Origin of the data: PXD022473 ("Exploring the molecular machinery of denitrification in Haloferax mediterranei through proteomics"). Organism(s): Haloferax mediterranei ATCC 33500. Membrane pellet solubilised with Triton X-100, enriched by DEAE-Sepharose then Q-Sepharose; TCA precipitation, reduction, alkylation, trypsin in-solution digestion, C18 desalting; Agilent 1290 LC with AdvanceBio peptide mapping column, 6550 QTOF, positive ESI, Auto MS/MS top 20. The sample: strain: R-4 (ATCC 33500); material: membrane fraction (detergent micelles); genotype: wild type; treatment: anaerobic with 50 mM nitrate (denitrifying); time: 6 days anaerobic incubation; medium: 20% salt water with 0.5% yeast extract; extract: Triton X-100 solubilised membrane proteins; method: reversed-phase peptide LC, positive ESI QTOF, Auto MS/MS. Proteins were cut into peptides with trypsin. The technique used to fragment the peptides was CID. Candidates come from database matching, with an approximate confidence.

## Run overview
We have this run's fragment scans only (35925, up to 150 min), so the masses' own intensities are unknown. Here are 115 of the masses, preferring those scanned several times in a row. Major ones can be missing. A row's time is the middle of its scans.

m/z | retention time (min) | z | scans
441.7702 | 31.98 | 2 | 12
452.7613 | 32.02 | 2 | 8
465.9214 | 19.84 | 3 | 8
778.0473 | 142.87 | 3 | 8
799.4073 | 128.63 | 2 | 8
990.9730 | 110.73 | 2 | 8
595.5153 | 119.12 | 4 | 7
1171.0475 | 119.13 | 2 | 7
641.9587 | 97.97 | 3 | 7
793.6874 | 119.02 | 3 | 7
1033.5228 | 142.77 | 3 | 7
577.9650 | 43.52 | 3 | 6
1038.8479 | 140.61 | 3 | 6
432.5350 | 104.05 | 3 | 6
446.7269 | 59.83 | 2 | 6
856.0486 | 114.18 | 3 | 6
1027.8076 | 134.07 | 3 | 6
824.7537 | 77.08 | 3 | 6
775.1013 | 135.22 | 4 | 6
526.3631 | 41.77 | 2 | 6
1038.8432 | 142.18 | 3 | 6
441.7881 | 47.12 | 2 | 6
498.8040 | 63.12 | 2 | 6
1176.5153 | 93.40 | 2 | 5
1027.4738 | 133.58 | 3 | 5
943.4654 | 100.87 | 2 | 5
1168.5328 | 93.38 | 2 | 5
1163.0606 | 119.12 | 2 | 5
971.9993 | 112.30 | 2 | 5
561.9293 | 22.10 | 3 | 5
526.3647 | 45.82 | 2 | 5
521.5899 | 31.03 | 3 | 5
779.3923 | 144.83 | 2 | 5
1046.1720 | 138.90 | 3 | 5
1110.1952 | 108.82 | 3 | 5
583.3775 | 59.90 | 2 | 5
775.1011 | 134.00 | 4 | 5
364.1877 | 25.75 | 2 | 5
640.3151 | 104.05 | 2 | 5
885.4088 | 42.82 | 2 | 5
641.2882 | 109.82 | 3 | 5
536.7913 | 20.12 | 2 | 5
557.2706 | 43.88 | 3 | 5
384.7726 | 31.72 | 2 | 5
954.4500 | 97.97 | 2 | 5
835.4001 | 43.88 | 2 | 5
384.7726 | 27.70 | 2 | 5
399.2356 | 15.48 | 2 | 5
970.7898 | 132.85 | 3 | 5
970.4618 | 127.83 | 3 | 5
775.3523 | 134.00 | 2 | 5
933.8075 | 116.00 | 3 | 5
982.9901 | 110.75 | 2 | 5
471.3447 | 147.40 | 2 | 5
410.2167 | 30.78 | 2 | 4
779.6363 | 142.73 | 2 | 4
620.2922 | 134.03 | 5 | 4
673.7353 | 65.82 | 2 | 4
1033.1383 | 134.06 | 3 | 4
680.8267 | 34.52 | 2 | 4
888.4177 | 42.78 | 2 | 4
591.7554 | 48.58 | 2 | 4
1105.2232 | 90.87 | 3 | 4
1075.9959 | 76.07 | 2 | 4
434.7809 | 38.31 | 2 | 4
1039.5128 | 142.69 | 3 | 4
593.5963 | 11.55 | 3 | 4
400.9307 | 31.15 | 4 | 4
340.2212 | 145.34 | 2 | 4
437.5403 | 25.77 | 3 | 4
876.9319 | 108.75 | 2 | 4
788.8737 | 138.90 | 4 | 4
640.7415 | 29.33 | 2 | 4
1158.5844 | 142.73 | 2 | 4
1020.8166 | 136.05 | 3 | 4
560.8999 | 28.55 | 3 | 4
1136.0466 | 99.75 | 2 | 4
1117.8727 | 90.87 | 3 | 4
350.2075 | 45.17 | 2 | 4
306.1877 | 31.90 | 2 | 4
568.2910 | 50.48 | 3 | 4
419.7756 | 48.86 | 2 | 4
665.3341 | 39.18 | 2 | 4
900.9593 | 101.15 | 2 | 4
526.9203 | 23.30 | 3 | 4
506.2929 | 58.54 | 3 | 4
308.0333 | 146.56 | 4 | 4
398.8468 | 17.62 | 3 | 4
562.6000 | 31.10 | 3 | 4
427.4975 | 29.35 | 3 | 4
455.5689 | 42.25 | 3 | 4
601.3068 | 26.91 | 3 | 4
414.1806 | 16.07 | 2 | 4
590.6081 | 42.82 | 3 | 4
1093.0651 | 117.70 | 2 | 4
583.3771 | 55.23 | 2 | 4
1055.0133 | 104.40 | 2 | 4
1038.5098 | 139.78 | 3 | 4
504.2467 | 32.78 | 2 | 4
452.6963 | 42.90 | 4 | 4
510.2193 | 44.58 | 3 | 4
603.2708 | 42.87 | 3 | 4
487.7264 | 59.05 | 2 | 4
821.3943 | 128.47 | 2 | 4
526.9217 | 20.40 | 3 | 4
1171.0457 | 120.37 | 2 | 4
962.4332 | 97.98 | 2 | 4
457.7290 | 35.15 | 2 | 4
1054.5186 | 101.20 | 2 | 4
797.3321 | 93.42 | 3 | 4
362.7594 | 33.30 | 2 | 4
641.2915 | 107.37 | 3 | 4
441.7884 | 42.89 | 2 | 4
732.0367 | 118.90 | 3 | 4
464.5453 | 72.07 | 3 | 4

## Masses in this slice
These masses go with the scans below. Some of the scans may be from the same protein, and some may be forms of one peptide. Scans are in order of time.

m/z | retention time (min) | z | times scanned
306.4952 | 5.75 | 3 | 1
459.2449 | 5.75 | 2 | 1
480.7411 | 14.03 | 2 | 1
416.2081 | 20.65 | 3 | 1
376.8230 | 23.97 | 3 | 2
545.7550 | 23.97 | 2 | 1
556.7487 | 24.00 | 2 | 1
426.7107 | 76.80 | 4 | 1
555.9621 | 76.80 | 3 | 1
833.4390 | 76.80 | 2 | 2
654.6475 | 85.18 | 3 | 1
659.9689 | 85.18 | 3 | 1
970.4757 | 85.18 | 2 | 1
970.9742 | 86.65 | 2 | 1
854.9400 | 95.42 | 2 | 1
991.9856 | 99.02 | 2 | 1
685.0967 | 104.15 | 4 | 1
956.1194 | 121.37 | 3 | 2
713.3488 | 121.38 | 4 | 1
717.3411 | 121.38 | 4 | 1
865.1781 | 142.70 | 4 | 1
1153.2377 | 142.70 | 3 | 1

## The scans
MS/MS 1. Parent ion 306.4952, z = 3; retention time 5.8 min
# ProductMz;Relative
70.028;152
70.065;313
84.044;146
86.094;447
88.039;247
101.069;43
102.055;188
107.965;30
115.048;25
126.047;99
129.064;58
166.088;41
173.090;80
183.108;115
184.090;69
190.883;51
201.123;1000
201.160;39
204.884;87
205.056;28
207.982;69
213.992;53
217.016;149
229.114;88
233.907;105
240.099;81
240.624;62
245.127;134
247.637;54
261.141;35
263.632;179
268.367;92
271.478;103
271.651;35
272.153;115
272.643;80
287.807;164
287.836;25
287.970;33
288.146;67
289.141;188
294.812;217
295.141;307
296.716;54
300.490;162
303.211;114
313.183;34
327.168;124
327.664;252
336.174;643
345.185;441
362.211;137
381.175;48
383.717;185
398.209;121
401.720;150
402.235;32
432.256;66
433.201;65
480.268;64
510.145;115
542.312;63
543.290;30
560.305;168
Putative IDs:
1. DLEQEKR (confidence 0.95)
Labelled peaks: 84.044 -> Imm-E-H2O, 86.094 -> Imm-L/I, 88.039 -> a1, 101.069 -> Imm-Q, 102.055 -> Imm-E, 201.123 -> a2, 229.114 -> b2, 271.651 -> y4-H2O²⁺, 272.153 -> y4-NH3²⁺, 300.490 -> precursor-H2O³⁺, 303.211 -> y2, 336.174 -> y5-H2O²⁺, 345.185 -> y5²⁺, 401.720 -> y6²⁺, 432.256 -> y3, 542.312 -> y4-H2O, 543.290 -> y4-NH3, 560.305 -> y4

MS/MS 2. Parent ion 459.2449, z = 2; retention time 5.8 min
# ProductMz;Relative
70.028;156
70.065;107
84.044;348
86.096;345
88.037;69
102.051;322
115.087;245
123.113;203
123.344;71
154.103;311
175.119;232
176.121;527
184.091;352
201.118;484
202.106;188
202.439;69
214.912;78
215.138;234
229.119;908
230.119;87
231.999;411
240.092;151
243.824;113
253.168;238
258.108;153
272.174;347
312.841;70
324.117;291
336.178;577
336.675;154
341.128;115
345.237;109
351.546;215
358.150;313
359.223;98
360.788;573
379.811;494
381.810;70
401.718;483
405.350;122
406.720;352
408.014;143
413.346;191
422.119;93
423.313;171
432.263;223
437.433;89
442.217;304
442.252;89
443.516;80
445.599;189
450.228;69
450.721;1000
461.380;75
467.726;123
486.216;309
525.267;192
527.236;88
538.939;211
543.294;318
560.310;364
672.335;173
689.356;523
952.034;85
Same neutral mass as scan 1, in a different charge state and at about the same time. Recurring here: that scan's b2, y3, y4 and y6²⁺.
Putative IDs:
1. DLEQEKR (confidence 0.90)
Labelled peaks: 84.044 -> Imm-E-H2O, 86.096 -> Imm-L/I, 175.119 -> y1, 229.119 -> b2, 336.178 -> y5-H2O²⁺, 336.675 -> y5-NH3²⁺, 401.718 -> y6²⁺, 432.263 -> y3, 450.228 -> precursor-H2O²⁺, 450.721 -> precursor-NH3²⁺, 486.216 -> b4, 543.294 -> y4-NH3, 560.310 -> y4, 672.335 -> y5-NH3, 689.356 -> y5

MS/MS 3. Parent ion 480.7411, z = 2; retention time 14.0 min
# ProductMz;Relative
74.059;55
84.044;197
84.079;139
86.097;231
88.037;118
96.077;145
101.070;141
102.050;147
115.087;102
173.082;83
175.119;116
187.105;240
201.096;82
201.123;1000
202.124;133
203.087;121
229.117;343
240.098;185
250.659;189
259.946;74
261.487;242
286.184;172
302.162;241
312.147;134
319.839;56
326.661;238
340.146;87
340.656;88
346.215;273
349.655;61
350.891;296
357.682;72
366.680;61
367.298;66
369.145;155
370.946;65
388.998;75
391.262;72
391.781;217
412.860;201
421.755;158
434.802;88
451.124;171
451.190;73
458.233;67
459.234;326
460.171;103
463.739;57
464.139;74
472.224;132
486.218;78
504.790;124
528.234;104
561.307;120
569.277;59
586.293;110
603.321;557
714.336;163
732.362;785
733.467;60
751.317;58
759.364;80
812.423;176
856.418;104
Against scan 2, this peptide measures about 42.99 Da heavier. The peaks in common include that scan's b2, b4 and y1. Moved by the same mass: scan 2's y5 to 732.362.
Putative IDs:
1. DLEQEK(+43.01)R (confidence 0.90)
Labelled peaks: 84.044 -> Imm-E-H2O, 86.097 -> Imm-L/I, 101.070 -> Imm-Q, 175.119 -> y1, 201.123 -> a2, 229.117 -> b2, 302.162 -> y4²⁺, 340.146 -> b3-H2O, 346.215 -> y2, 357.682 -> y5-H2O²⁺, 366.680 -> y5²⁺, 458.233 -> y3-NH3, 472.224 -> precursor-NH3²⁺, 486.218 -> b4, 586.293 -> y4-NH3, 603.321 -> y4, 732.362 -> y5

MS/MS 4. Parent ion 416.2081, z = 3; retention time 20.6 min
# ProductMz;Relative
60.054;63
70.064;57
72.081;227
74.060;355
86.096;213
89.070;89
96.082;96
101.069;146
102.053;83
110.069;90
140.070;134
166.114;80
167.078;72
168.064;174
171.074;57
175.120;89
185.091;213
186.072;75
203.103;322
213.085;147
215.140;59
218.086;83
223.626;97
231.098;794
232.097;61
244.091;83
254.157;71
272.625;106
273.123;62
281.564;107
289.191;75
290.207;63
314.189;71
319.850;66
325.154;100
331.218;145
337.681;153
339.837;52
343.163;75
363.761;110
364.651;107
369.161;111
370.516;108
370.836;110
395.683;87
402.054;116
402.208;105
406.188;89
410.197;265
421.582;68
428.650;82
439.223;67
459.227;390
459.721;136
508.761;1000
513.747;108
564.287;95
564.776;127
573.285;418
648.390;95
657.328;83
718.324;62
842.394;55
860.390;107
Putative IDs:
1. TEVNELDDRR (confidence 0.99)
Labelled peaks: 72.081 -> Imm-V, 74.060 -> a1, 86.096 -> Imm-L/I, 166.114 -> y2²⁺, 175.120 -> y1, 203.103 -> a2, 213.085 -> b2-H2O, 223.626 -> y3²⁺, 231.098 -> b2, 244.091 -> internal NE, 272.625 -> y4-NH3²⁺, 314.189 -> y2-NH3, 325.154 -> internal EVN-H2O, 331.218 -> y2, 337.681 -> y5²⁺, 343.163 -> internal EVN, 402.208 -> y6²⁺, 410.197 -> precursor-H2O³⁺, 459.227 -> y7²⁺, 508.761 -> y8²⁺, 564.287 -> y9-H2O²⁺, 564.776 -> y9-NH3²⁺, 573.285 -> y9²⁺, 657.328 -> y5-NH3

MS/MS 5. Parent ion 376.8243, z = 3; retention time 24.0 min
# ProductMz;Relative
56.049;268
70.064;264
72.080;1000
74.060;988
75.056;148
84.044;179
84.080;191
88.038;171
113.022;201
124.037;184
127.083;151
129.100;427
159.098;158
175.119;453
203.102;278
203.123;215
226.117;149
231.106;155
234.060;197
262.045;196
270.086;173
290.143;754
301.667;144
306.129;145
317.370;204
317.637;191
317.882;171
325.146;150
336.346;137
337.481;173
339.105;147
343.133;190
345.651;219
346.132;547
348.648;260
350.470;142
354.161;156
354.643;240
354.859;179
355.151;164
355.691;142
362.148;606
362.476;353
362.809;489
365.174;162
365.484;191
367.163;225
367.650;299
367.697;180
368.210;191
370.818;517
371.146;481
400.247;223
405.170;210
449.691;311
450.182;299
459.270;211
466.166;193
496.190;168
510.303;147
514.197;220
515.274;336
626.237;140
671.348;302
Against scan 4, this peptide measures about 118.15 Da lighter. Recurring here: that scan's y1. Moved by the same mass, divided by the ion's charge: scan 4's y6²⁺ to 343.133 (y5²⁺ here), y8²⁺ to 449.691 (y7²⁺ here), y9²⁺ to 514.197 (y8²⁺ here).
Putative IDs:
1. TEVNELDDR and a calcium ion in place of two protons (+37.947 Da), position not fixed by the fragments (confidence 0.90)
Labelled peaks: 72.080 -> Imm-V, 74.060 -> a1, 84.044 -> Imm-E-H2O, 88.038 -> Imm-D, 175.119 -> y1, 203.102 -> a2, 290.143 -> y2, 343.133 -> y5²⁺, 370.818 -> precursor-H2O³⁺, 371.146 -> precursor-NH3³⁺, 405.170 -> y3, 449.691 -> y7²⁺, 514.197 -> y8²⁺

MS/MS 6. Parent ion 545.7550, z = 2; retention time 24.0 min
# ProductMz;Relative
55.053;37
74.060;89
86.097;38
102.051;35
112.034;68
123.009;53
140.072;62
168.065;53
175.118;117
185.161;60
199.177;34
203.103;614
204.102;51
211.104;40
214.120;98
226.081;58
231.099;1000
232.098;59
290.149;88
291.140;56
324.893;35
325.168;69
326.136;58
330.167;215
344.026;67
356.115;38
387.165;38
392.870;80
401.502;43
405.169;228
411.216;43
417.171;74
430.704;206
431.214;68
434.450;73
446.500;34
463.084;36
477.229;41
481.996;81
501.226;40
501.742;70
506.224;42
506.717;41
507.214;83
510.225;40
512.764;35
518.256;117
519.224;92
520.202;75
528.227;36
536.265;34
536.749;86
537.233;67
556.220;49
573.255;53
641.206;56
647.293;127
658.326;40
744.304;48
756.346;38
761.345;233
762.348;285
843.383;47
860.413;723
Compared with scan 5, the neutral mass is about 37.96 Da lighter. Recurring here: scan 5's y1, y2 and y3. Moved by the same mass, divided by the ion's charge: scan 5's y7²⁺ to 430.704.
Putative IDs:
1. TEVNELDDR (confidence 0.99)
Labelled peaks: 74.060 -> a1, 86.097 -> Imm-L/I, 175.118 -> y1, 203.103 -> a2, 214.120 -> internal VN, 231.099 -> b2, 290.149 -> y2, 330.167 -> b3, 387.165 -> y3-H2O, 405.169 -> y3, 430.704 -> y7²⁺, 501.226 -> y4-NH3, 518.256 -> y4, 536.749 -> precursor-H2O²⁺, 537.233 -> precursor-NH3²⁺, 556.220 -> b5-NH3, 573.255 -> b5, 647.293 -> y5, 744.304 -> y6-NH3, 761.345 -> y6, 843.383 -> y7-NH3, 860.413 -> y7

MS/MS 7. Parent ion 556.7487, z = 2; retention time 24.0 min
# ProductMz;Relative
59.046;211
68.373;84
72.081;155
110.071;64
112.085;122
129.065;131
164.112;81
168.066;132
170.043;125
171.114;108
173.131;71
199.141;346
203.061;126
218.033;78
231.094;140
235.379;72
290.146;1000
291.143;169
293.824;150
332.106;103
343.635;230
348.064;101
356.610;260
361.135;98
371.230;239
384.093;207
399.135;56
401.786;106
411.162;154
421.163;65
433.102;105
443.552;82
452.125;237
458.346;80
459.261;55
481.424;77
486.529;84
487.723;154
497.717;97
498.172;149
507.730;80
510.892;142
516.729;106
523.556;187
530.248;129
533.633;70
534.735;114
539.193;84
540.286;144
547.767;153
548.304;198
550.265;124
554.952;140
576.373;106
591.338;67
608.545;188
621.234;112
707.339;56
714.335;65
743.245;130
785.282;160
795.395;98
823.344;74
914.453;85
Putative IDs: no reliable match

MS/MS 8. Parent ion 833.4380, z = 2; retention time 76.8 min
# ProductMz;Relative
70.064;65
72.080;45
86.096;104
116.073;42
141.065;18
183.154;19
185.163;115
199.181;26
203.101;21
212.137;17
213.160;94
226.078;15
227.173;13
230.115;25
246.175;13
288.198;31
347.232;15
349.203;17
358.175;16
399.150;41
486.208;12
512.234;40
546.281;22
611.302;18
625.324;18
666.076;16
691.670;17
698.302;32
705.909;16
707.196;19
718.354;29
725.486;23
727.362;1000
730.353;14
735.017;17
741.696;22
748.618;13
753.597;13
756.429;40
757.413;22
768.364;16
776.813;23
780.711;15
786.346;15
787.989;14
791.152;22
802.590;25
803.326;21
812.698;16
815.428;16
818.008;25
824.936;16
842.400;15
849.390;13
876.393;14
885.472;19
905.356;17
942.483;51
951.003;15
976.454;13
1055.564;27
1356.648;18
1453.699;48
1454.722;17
Putative IDs:
1. IVPDDALGEPLEEIR (confidence 0.99)
Labelled peaks: 70.064 -> Imm-P, 72.080 -> Imm-V, 86.096 -> Imm-L/I, 185.163 -> a2, 213.160 -> b2, 288.198 -> y2, 399.150 -> internal PDDA, 512.234 -> internal PDDAL, 546.281 -> y4, 611.302 -> b6, 718.354 -> y13-H2O²⁺, 727.362 -> y13²⁺, 756.429 -> y6, 768.364 -> y14-NH3²⁺, 824.936 -> precursor-NH3²⁺, 885.472 -> y7, 942.483 -> y8, 1055.564 -> y9, 1356.648 -> y12, 1453.699 -> y13

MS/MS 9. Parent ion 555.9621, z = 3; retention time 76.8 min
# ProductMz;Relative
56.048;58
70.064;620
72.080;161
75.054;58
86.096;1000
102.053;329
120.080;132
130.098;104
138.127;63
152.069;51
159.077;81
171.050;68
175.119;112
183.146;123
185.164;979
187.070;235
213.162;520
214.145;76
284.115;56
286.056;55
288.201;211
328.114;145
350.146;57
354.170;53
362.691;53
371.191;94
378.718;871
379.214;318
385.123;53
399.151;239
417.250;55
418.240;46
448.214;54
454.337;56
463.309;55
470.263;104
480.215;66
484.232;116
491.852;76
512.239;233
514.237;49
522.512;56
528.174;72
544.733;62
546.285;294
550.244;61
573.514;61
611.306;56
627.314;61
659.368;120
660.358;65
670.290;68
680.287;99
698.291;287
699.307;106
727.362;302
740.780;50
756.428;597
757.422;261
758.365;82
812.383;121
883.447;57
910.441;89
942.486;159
Same neutral mass as scan 8, in a different charge state and at about the same time. The peaks in common include scan 8's b2, b6, y2, y4, y6, y8 and y13²⁺.
Putative IDs:
1. IVPDDALGEPLEEIR (confidence 0.99)
Labelled peaks: 70.064 -> Imm-P, 72.080 -> Imm-V, 86.096 -> Imm-L/I, 102.053 -> Imm-E, 159.077 -> internal DA-CO, 175.119 -> y1, 185.164 -> a2, 187.070 -> internal DA, 213.162 -> b2, 288.201 -> y2, 328.114 -> internal PDD, 371.191 -> internal ALGE, 378.718 -> y6²⁺, 399.151 -> internal PDDA, 417.250 -> y3, 512.239 -> internal PDDAL, 546.285 -> y4, 611.306 -> b6, 659.368 -> y5, 727.362 -> y13²⁺, 756.428 -> y6, 910.441 -> b9, 942.486 -> y8

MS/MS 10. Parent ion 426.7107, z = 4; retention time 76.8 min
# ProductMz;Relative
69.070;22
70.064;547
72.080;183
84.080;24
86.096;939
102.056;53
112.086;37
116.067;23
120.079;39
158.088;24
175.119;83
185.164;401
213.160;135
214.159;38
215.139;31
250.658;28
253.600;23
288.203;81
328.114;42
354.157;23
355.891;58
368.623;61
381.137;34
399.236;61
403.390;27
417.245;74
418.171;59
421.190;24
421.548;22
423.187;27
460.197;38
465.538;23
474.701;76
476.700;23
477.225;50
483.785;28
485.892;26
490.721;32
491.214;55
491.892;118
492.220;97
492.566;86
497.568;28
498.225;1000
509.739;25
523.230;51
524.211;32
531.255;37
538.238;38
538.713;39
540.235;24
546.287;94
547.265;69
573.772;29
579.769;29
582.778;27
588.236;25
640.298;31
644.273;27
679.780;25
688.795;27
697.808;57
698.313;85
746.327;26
Compared with scan 9, the neutral mass is about 37.95 Da heavier. Shared peaks include that scan's b2, y1, y2, y3 and y4. Moved by the same mass, divided by the ion's charge: that scan's y13²⁺ to 746.327.
Putative IDs:
1. IVPDDALGEPLEEIR + a calcium ion in place of two protons (+37.947 Da) (site open) (confidence 0.90)
Labelled peaks: 70.064 -> Imm-P, 72.080 -> Imm-V, 86.096 -> Imm-L/I, 102.056 -> Imm-E, 112.086 -> Imm-R-NH3, 175.119 -> y1, 185.164 -> a2, 213.160 -> b2, 288.203 -> y2, 328.114 -> internal PDD, 399.236 -> y3-H2O, 417.245 -> y3, 490.721 -> y8²⁺, 546.287 -> y4, 547.265 -> y9²⁺, 573.772 -> y10-H2O²⁺, 582.778 -> y10²⁺, 640.298 -> y11²⁺, 688.795 -> y12-H2O²⁺, 697.808 -> y12²⁺, 698.313 -> y12²⁺ M+1, 746.327 -> y13²⁺

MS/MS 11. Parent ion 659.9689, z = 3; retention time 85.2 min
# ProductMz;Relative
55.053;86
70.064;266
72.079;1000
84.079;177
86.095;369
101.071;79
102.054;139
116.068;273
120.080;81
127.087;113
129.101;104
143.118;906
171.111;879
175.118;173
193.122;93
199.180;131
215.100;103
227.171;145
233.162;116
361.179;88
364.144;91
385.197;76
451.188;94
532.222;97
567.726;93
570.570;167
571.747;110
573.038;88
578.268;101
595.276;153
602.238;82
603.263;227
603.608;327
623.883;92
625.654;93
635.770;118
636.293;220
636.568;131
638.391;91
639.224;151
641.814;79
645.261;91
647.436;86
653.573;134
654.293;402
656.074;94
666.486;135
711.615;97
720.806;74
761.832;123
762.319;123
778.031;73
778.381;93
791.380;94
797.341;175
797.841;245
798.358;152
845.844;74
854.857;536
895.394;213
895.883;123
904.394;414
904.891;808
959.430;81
Putative IDs:
1. AVVDAGEINAYEIFSGER with a calcium ion in place of two protons (+37.947 Da) (unlocalised) (confidence 0.25)
Labelled peaks: 72.079 -> Imm-V, 86.095 -> Imm-L/I, 102.054 -> Imm-E, 120.080 -> Imm-F, 143.118 -> a2, 171.111 -> b2, 175.118 -> y1, 215.100 -> internal VD, 361.179 -> y3, 578.268 -> y5-NH3, 595.276 -> y5, 603.263 -> y16³⁺, 654.293 -> precursor-NH3³⁺, 761.832 -> y13²⁺, 797.341 -> y14²⁺, 797.841 -> y14²⁺ M+1, 845.844 -> y15-H2O²⁺, 854.857 -> y15²⁺, 895.394 -> y16-H2O²⁺, 895.883 -> y16-NH3²⁺, 904.394 -> y16²⁺, 904.891 -> y16²⁺ M+1

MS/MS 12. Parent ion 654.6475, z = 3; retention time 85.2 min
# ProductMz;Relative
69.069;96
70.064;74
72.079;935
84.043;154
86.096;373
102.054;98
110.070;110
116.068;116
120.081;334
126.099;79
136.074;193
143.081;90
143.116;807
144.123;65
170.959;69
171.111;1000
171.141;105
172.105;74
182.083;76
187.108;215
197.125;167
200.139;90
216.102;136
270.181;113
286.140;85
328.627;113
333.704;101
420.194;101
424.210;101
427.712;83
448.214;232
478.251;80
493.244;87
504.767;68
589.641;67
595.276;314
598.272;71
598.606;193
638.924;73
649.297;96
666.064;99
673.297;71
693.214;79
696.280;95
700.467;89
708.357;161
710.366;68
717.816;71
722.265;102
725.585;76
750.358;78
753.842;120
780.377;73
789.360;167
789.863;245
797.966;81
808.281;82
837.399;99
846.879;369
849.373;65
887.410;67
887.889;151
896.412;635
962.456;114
Putative IDs:
1. AVVDAGEINAYEIFSGER with a sodium ion in place of a proton (+21.982 Da); the site is not settled (confidence 0.90)
Labelled peaks: 72.079 -> Imm-V, 84.043 -> Imm-E-H2O, 86.096 -> Imm-L/I, 102.054 -> Imm-E, 120.081 -> Imm-F, 136.074 -> Imm-Y, 143.116 -> a2, 171.111 -> b2, 270.181 -> b3, 286.140 -> internal VDA, 448.214 -> y4, 595.276 -> y5, 708.357 -> y6, 753.842 -> y13²⁺, 789.360 -> y14²⁺, 789.863 -> y14²⁺ M+1, 837.399 -> y7, 846.879 -> y15²⁺, 887.410 -> y16-H2O²⁺, 887.889 -> y16-NH3²⁺, 896.412 -> y16²⁺, 962.456 -> b10

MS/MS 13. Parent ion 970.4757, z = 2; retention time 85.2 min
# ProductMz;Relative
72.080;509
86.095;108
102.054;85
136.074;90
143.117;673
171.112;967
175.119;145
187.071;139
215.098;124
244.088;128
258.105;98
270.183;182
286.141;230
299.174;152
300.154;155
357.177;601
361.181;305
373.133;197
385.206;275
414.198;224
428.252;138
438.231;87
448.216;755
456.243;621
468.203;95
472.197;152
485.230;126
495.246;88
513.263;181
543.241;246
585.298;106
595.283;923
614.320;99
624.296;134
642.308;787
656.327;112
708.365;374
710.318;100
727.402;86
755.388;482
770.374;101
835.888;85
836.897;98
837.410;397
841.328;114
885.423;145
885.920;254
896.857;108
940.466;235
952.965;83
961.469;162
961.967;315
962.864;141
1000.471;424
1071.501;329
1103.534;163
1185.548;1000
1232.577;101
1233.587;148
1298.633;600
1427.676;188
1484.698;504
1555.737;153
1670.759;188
Against scan 12, this peptide measures about 21.98 Da lighter. The peaks in common include scan 12's b2, b3, y4, y5, y6 and y7. Shifted by that mass, divided by the ion's charge: that scan's b10 to 940.466, y15²⁺ to 835.888, y16²⁺ to 885.423.
Putative IDs:
1. AVVDAGEINAYEIFSGER (confidence 0.99)
Labelled peaks: 72.080 -> Imm-V, 86.095 -> Imm-L/I, 102.054 -> Imm-E, 136.074 -> Imm-Y, 143.117 -> a2, 171.112 -> b2, 175.119 -> y1, 187.071 -> internal DA, 270.183 -> b3, 286.141 -> internal VDA, 300.154 -> internal GEI, 357.177 -> internal EIN, 361.181 -> y3, 373.133 -> internal DAGE, 385.206 -> b4, 414.198 -> internal GEIN, 428.252 -> a5, 438.231 -> b5-H2O, 448.216 -> y4, 456.243 -> b5, 513.263 -> b6, 595.283 -> y5, 624.296 -> b7-H2O, 642.308 -> b7, 708.365 -> y6, 727.402 -> a8, 755.388 -> b8, 835.888 -> y15²⁺, 837.410 -> y7, 885.423 -> y16²⁺, 885.920 -> y16²⁺ M+1, 940.466 -> b10, 961.469 -> precursor-H2O²⁺, 961.967 -> precursor-NH3²⁺, 1000.471 -> y8, 1071.501 -> y9, 1103.534 -> b11, 1185.548 -> y10, 1232.577 -> b12, 1233.587 -> b12 M+1, 1298.633 -> y11, 1427.676 -> y12, 1484.698 -> y13, 1555.737 -> y14, 1670.759 -> y15

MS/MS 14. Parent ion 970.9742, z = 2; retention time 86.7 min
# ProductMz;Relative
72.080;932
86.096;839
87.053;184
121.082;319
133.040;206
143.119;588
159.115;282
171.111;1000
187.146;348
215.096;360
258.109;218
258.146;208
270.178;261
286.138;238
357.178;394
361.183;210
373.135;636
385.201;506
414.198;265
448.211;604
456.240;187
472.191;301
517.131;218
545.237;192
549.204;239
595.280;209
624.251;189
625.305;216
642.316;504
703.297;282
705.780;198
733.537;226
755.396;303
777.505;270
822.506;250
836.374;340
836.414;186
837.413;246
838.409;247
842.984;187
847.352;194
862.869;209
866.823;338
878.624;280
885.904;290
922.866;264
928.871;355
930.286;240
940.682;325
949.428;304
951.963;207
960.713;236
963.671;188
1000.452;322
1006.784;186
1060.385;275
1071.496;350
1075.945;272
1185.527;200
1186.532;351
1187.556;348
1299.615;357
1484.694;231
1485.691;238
Against scan 13, the neutral mass is about 1.00 Da heavier. Recurring here: scan 13's b7, b8, y3, y4, y5, y7, y8 and y9. Shifted by that mass, divided by the ion's charge: that scan's y10 to 1186.532, y11 to 1299.615, y13 to 1485.691, y15²⁺ to 836.374, y16²⁺ to 885.904.
Putative IDs:
1. AVVDAGEIN(+0.98)AYEIFSGER (confidence 0.99)
Labelled peaks: 72.080 -> Imm-V, 86.096 -> Imm-L/I, 143.119 -> a2, 171.111 -> b2, 258.109 -> internal AGE, 270.178 -> b3, 286.138 -> internal VDA, 361.183 -> y3, 373.135 -> internal DAGE, 385.201 -> b4, 448.211 -> y4, 456.240 -> b5, 595.280 -> y5, 642.316 -> b7, 755.396 -> b8, 836.374 -> y15²⁺, 837.413 -> y7, 838.409 -> y7 M+1, 885.904 -> y16²⁺, 1000.452 -> y8, 1071.496 -> y9, 1186.532 -> y10, 1299.615 -> y11, 1485.691 -> y13

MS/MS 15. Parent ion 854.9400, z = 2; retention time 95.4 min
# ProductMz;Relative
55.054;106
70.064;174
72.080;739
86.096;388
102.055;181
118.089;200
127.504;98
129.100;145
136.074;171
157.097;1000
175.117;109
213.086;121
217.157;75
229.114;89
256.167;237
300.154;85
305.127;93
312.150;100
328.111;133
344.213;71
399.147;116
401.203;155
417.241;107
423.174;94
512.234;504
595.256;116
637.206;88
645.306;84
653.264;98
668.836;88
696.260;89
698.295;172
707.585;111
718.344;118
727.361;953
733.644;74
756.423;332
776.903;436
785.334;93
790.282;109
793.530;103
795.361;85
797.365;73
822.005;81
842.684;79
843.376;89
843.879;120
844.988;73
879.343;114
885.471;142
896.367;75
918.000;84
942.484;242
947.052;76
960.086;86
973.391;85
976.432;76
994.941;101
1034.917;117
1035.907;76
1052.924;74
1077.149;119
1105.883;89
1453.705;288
Relative to scan 9, the neutral mass is about 43.00 Da heavier. Shared peaks include scan 9's y1, y3, y6, y8 and y13²⁺. Moved by the same mass: scan 9's b2 to 256.167.
Putative IDs:
1. (+43.01)-IVPDDALGEPLEEIR (confidence 0.90)
Labelled peaks: 70.064 -> Imm-P, 72.080 -> Imm-V, 86.096 -> Imm-L/I, 102.055 -> Imm-E, 129.100 -> a1, 157.097 -> b1, 175.117 -> y1, 213.086 -> internal PD, 256.167 -> b2, 300.154 -> internal DAL, 328.111 -> internal PDD, 399.147 -> internal PDDA, 417.241 -> y3, 512.234 -> internal PDDAL, 718.344 -> y13-H2O²⁺, 727.361 -> y13²⁺, 756.423 -> y6, 776.903 -> y14²⁺, 885.471 -> y7, 942.484 -> y8, 1453.705 -> y13

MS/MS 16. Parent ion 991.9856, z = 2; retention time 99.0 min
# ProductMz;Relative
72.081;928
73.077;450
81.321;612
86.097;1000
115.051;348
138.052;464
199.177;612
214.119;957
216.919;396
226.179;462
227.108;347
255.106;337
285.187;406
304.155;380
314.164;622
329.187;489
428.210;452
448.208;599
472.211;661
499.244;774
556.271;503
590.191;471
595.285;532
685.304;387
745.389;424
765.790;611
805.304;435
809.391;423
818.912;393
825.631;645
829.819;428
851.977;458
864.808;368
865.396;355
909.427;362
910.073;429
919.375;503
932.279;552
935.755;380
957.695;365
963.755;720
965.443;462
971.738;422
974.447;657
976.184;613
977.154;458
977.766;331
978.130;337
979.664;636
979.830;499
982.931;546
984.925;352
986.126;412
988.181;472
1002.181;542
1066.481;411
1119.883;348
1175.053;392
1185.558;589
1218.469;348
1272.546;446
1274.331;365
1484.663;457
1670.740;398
Relative to scan 13, this peptide measures about 43.02 Da heavier. Recurring here: that scan's y4, y5, y10 and y15. Shifted by that mass: that scan's b6 to 556.271.
Putative IDs:
1. (+43.01)-AVVDAGEINAYEIFSGER (confidence 0.90)
Labelled peaks: 72.081 -> Imm-V, 86.097 -> Imm-L/I, 115.051 -> b1, 214.119 -> b2, 285.187 -> a3, 304.155 -> y2, 428.210 -> b4, 448.208 -> y4, 499.244 -> b5, 556.271 -> b6, 595.285 -> y5, 685.304 -> b7, 1185.558 -> y10, 1484.663 -> y13, 1670.740 -> y15

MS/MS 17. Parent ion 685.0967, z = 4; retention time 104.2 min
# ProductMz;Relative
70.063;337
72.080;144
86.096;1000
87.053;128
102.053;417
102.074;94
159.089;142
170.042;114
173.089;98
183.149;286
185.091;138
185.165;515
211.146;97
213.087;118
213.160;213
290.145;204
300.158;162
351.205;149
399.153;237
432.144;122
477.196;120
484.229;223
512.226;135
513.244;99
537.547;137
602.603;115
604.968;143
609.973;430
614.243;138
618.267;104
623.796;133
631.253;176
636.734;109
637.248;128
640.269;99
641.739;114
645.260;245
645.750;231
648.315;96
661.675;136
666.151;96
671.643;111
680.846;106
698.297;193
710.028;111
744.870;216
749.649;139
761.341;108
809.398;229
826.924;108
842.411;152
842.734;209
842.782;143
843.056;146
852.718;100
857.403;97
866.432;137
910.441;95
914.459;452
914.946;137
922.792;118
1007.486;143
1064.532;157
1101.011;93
Against scan 9, the neutral mass is about 1071.49 Da heavier. Shared peaks include that scan's b2 and b9. Moved by the same mass, divided by the ion's charge: that scan's y6²⁺ to 914.459 (y15²⁺ here).
Putative IDs:
1. IVPDDALGEPLEEIRTEVNELDDR (confidence 0.90)
Labelled peaks: 70.063 -> Imm-P, 72.080 -> Imm-V, 86.096 -> Imm-L/I, 102.053 -> Imm-E, 185.091 -> internal PD-CO, 185.165 -> a2, 213.087 -> internal PD, 213.160 -> b2, 290.145 -> y2, 399.153 -> internal PDDA, 609.973 -> y15³⁺, 623.796 -> y10²⁺, 680.846 -> precursor-NH3⁴⁺, 744.870 -> y12²⁺, 761.341 -> y6, 809.398 -> y13²⁺, 842.411 -> y22³⁺, 857.403 -> y14-NH3²⁺, 866.432 -> b16-NH3²⁺, 910.441 -> b9, 914.459 -> y15²⁺, 1007.486 -> b10

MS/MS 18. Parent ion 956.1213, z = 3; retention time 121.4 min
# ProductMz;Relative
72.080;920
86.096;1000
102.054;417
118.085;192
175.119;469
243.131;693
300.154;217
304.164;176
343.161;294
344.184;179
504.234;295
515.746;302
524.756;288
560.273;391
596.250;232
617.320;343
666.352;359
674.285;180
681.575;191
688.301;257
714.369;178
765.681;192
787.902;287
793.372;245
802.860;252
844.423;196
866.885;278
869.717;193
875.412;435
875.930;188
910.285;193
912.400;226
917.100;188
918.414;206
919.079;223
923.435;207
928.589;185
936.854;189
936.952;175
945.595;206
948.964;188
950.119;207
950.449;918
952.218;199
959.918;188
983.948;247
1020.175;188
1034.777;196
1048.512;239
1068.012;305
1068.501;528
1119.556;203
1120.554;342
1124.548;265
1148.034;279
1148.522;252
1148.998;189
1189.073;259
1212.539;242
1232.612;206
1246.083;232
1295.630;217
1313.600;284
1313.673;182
Putative IDs:
1. LETVESELHDIAVEEGEFLLAAEER with a potassium ion in place of a proton (+37.956 Da) (unlocalised) (confidence 0.40)
Labelled peaks: 72.080 -> Imm-V, 86.096 -> Imm-L/I, 102.054 -> Imm-E, 175.119 -> y1, 243.131 -> b2, 300.154 -> internal DIA, 304.164 -> y2, 344.184 -> b3, 504.234 -> y4, 596.250 -> b10²⁺, 688.301 -> b12²⁺, 793.372 -> b14-H2O²⁺, 866.885 -> b15²⁺, 875.412 -> y23³⁺, 950.119 -> precursor-H2O³⁺, 950.449 -> precursor-NH3³⁺, 959.918 -> b17²⁺, 1148.034 -> y20²⁺, 1212.539 -> y21²⁺

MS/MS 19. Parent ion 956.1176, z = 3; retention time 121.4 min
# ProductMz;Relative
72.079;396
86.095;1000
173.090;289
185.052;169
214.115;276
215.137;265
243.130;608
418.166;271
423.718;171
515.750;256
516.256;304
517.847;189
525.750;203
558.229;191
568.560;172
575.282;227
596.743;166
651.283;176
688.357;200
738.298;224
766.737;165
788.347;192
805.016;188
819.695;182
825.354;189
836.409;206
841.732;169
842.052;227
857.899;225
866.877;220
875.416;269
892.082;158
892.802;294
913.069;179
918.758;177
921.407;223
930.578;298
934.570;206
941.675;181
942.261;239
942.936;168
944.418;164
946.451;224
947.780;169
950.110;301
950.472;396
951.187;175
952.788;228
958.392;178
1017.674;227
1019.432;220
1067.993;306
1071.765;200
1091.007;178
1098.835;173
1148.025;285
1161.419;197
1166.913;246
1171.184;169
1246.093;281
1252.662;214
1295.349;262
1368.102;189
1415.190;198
Putative IDs:
1. LETVESELHDIAVEEGEFLLAAEER plus a calcium ion in place of two protons (+37.947 Da), site not determined (confidence 0.35)
Labelled peaks: 72.079 -> Imm-V, 86.095 -> Imm-L/I, 215.137 -> a2, 243.130 -> b2, 575.282 -> y5, 651.283 -> y11²⁺, 688.357 -> y6, 788.347 -> b7, 866.877 -> b15²⁺, 950.110 -> precursor-H2O³⁺, 1148.025 -> y20²⁺, 1368.102 -> y24-H2O²⁺

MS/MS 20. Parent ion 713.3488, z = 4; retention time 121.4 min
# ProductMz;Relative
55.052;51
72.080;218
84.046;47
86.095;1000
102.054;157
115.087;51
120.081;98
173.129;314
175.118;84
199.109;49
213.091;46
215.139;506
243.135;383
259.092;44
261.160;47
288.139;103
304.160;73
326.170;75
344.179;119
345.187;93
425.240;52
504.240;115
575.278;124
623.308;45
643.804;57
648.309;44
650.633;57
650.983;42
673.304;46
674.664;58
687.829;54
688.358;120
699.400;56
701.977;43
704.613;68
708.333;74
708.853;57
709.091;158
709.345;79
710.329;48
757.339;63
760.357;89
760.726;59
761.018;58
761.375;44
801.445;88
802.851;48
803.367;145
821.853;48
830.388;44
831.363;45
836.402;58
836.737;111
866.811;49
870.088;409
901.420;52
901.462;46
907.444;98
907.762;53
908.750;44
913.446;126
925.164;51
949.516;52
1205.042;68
Putative IDs:
1. LETVESELHDIAVEEGEFLLAAEER + a sodium ion in place of a proton (+21.982 Da) (site open) (confidence 0.40)
Labelled peaks: 72.080 -> Imm-V, 86.095 -> Imm-L/I, 102.054 -> Imm-E, 120.081 -> Imm-F, 175.118 -> y1, 215.139 -> a2, 243.135 -> b2, 259.092 -> internal EE, 261.160 -> internal FL, 288.139 -> y5²⁺, 304.160 -> y2, 326.170 -> b3-H2O, 344.179 -> b3, 425.240 -> b4-H2O, 504.240 -> y4, 575.278 -> y5, 623.308 -> y11-H2O²⁺, 650.633 -> y17³⁺, 688.358 -> y6, 708.853 -> precursor-H2O⁴⁺, 709.091 -> precursor-NH3⁴⁺, 709.345 -> precursor-NH3⁴⁺ M+1, 760.357 -> y20³⁺, 801.445 -> y7, 803.367 -> y21³⁺, 836.402 -> y22³⁺, 836.737 -> y22³⁺ M+1, 870.088 -> y23³⁺, 901.462 -> b8

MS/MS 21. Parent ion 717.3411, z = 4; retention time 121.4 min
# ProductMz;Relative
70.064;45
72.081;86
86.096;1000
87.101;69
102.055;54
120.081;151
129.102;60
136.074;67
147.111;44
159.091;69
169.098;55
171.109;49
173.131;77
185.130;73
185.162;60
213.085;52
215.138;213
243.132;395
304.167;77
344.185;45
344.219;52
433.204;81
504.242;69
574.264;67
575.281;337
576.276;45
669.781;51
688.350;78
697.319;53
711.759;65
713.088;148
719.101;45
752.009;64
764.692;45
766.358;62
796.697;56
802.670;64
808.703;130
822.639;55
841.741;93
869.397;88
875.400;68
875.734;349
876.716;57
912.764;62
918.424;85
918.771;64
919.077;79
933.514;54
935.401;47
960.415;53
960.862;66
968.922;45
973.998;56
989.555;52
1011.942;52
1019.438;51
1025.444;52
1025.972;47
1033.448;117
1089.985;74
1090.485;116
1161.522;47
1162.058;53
Putative IDs:
1. LETVESELHDIAVEEGEFLLAAEER and a calcium ion in place of two protons (+37.947 Da), position not fixed by the fragments (confidence 0.40)
Labelled peaks: 72.081 -> Imm-V, 86.096 -> Imm-L/I, 102.055 -> Imm-E, 120.081 -> Imm-F, 185.130 -> internal IA, 215.138 -> a2, 243.132 -> b2, 304.167 -> y2, 344.185 -> b3, 433.204 -> y3, 504.242 -> y4, 575.281 -> y5, 688.350 -> y6, 713.088 -> precursor-NH3⁴⁺, 808.703 -> y21³⁺, 875.400 -> y23³⁺, 918.424 -> y24³⁺, 1033.448 -> b18²⁺, 1089.985 -> b19²⁺, 1090.485 -> b19²⁺ M+1

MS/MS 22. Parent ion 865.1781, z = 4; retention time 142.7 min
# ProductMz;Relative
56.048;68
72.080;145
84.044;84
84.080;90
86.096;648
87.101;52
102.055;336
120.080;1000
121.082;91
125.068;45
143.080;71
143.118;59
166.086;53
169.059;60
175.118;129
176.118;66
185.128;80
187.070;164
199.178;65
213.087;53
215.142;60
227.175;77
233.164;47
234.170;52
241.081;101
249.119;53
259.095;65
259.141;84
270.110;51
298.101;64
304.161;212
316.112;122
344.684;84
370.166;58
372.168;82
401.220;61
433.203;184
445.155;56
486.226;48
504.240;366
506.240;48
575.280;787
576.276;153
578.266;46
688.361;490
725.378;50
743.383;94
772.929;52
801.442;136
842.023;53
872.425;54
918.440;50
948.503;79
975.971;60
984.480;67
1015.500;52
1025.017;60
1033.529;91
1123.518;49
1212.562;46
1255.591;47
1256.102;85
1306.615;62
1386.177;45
Putative IDs:
1. (+43.01)-ELESKLETVESELHDIAVEEGEFLLAAEER (confidence 0.20)
2. ELESK(+43.01)LETVESELHDIAVEEGEFLLAAEER (confidence 0.15)
Labelled peaks, assuming the first: 72.080 -> Imm-V, 84.044 -> Imm-E-H2O, 84.080 -> Imm-K-NH3, 86.096 -> Imm-L/I, 87.101 -> Imm-L/I M+1, 102.055 -> Imm-E, 120.080 -> Imm-F, 121.082 -> Imm-F M+1, 143.080 -> internal AA, 169.059 -> internal EG-H2O, 175.118 -> y1, 185.128 -> internal IA, 187.070 -> internal EG, 199.178 -> internal LL-CO, 227.175 -> internal LL, 298.101 -> internal EEG-H2O, 304.161 -> y2, 316.112 -> internal EEG, 344.684 -> y6²⁺, 401.220 -> y7²⁺, 433.203 -> y3, 445.155 -> internal EEGE, 486.226 -> y4-H2O, 504.240 -> y4, 575.280 -> y5, 688.361 -> y6, 725.378 -> b6-H2O, 743.383 -> b6, 801.442 -> y7, 872.425 -> b7, 948.503 -> y8, 1025.017 -> b18-NH3²⁺, 1033.529 -> b18²⁺, 1255.591 -> b22²⁺, 1256.102 -> b22²⁺ M+1

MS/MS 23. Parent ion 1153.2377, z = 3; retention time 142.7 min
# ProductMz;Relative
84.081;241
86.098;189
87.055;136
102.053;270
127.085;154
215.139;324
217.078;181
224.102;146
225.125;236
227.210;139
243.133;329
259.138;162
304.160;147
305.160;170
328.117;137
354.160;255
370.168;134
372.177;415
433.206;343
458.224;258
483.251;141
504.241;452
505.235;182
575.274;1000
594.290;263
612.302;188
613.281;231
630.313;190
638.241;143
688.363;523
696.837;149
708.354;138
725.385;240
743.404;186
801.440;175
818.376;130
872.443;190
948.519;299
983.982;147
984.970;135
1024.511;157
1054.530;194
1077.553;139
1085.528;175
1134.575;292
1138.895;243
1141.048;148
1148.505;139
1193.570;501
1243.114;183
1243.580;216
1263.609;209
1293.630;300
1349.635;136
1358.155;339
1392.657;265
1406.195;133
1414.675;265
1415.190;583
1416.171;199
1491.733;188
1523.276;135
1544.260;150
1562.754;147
Putative IDs:
1. ELESK(+43.01)LETVESELHDIAVEEGEFLLAAEER (confidence 0.90)
Labelled peaks: 86.098 -> Imm-L/I, 102.053 -> a1, 215.139 -> a2, 225.125 -> b2-H2O, 243.133 -> b2, 259.138 -> internal SK(+43.01), 304.160 -> y2, 354.160 -> b3-H2O, 372.177 -> b3, 433.206 -> y3, 504.241 -> y4, 575.274 -> y5, 612.302 -> b5-H2O, 613.281 -> b5-NH3, 630.313 -> b5, 688.363 -> y6, 696.837 -> y12²⁺, 725.385 -> b6-H2O, 743.404 -> b6, 801.440 -> y7, 872.443 -> b7, 948.519 -> y8, 983.982 -> b17²⁺, 1024.511 -> b18-H2O²⁺, 1054.530 -> b9-H2O, 1077.553 -> y9, 1085.528 -> y19²⁺, 1134.575 -> y10, 1193.570 -> y21²⁺, 1243.114 -> y22²⁺, 1263.609 -> y11, 1293.630 -> y23²⁺, 1349.635 -> y24-NH3²⁺, 1358.155 -> y24²⁺, 1392.657 -> y12, 1406.195 -> y25-NH3²⁺, 1414.675 -> y25²⁺, 1491.733 -> y13, 1562.754 -> y14

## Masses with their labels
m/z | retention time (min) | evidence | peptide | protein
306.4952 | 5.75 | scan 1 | DLEQEKR | atpI
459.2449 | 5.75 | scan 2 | DLEQEKR | atpI
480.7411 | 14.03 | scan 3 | DLEQEK(+43.01)R | atpI
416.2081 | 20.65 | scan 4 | TEVNELDDRR | atpI
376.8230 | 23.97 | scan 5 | TEVNELDDR + a calcium ion in place of two protons (+37.947 Da) (site open) | atpI
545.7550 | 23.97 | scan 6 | TEVNELDDR | atpI
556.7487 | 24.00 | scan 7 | unlabelled | -
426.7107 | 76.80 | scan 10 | IVPDDALGEPLEEIR with a calcium ion in place of two protons (+37.947 Da); the site is not settled | atpI
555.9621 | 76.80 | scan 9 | IVPDDALGEPLEEIR | atpI
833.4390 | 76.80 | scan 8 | IVPDDALGEPLEEIR | atpI
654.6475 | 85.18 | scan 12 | AVVDAGEINAYEIFSGER with a sodium ion in place of a proton (+21.982 Da); the site is not settled | atpI
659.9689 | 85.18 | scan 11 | AVVDAGEINAYEIFSGER with a calcium ion in place of two protons (+37.947 Da); the site is not settled (only a guess) | atpI, if the peptide is right
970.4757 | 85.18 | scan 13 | AVVDAGEINAYEIFSGER | atpI
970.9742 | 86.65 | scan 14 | AVVDAGEIN(+0.98)AYEIFSGER | atpI
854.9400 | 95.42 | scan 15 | (+43.01)-IVPDDALGEPLEEIR | atpI
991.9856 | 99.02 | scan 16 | (+43.01)-AVVDAGEINAYEIFSGER | atpI
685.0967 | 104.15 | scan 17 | IVPDDALGEPLEEIRTEVNELDDR | atpI
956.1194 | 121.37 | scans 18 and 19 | LETVESELHDIAVEEGEFLLAAEER plus a potassium ion in place of a proton (+37.956 Da), site not determined (only a guess) | atpI, if the peptide is right
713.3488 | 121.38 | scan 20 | LETVESELHDIAVEEGEFLLAAEER, carrying a sodium ion in place of a proton (+21.982 Da) at an undetermined site (only a guess) | atpI, if the peptide is right
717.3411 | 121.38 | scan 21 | LETVESELHDIAVEEGEFLLAAEER with a calcium ion in place of two protons (+37.947 Da) (unlocalised) (only a guess) | atpI, if the peptide is right
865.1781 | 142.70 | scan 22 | (+43.01)-ELESKLETVESELHDIAVEEGEFLLAAEER (only a guess) | atpI, if the peptide is right
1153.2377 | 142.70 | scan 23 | ELESK(+43.01)LETVESELHDIAVEEGEFLLAAEER | atpI

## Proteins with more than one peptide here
- Scans 1, 2, 3, 4, 5, 6, 8, 9, 10, 12, 13, 14, 15, 16, 17 and 23: 7 peptides of A-type ATP synthase subunit I (atpI, I3R1C6). These scans cover residues 85-109, 160-177 and 221-257 of its 729 residues. Scans 11, 18, 19, 20, 21 and 22 may belong here too.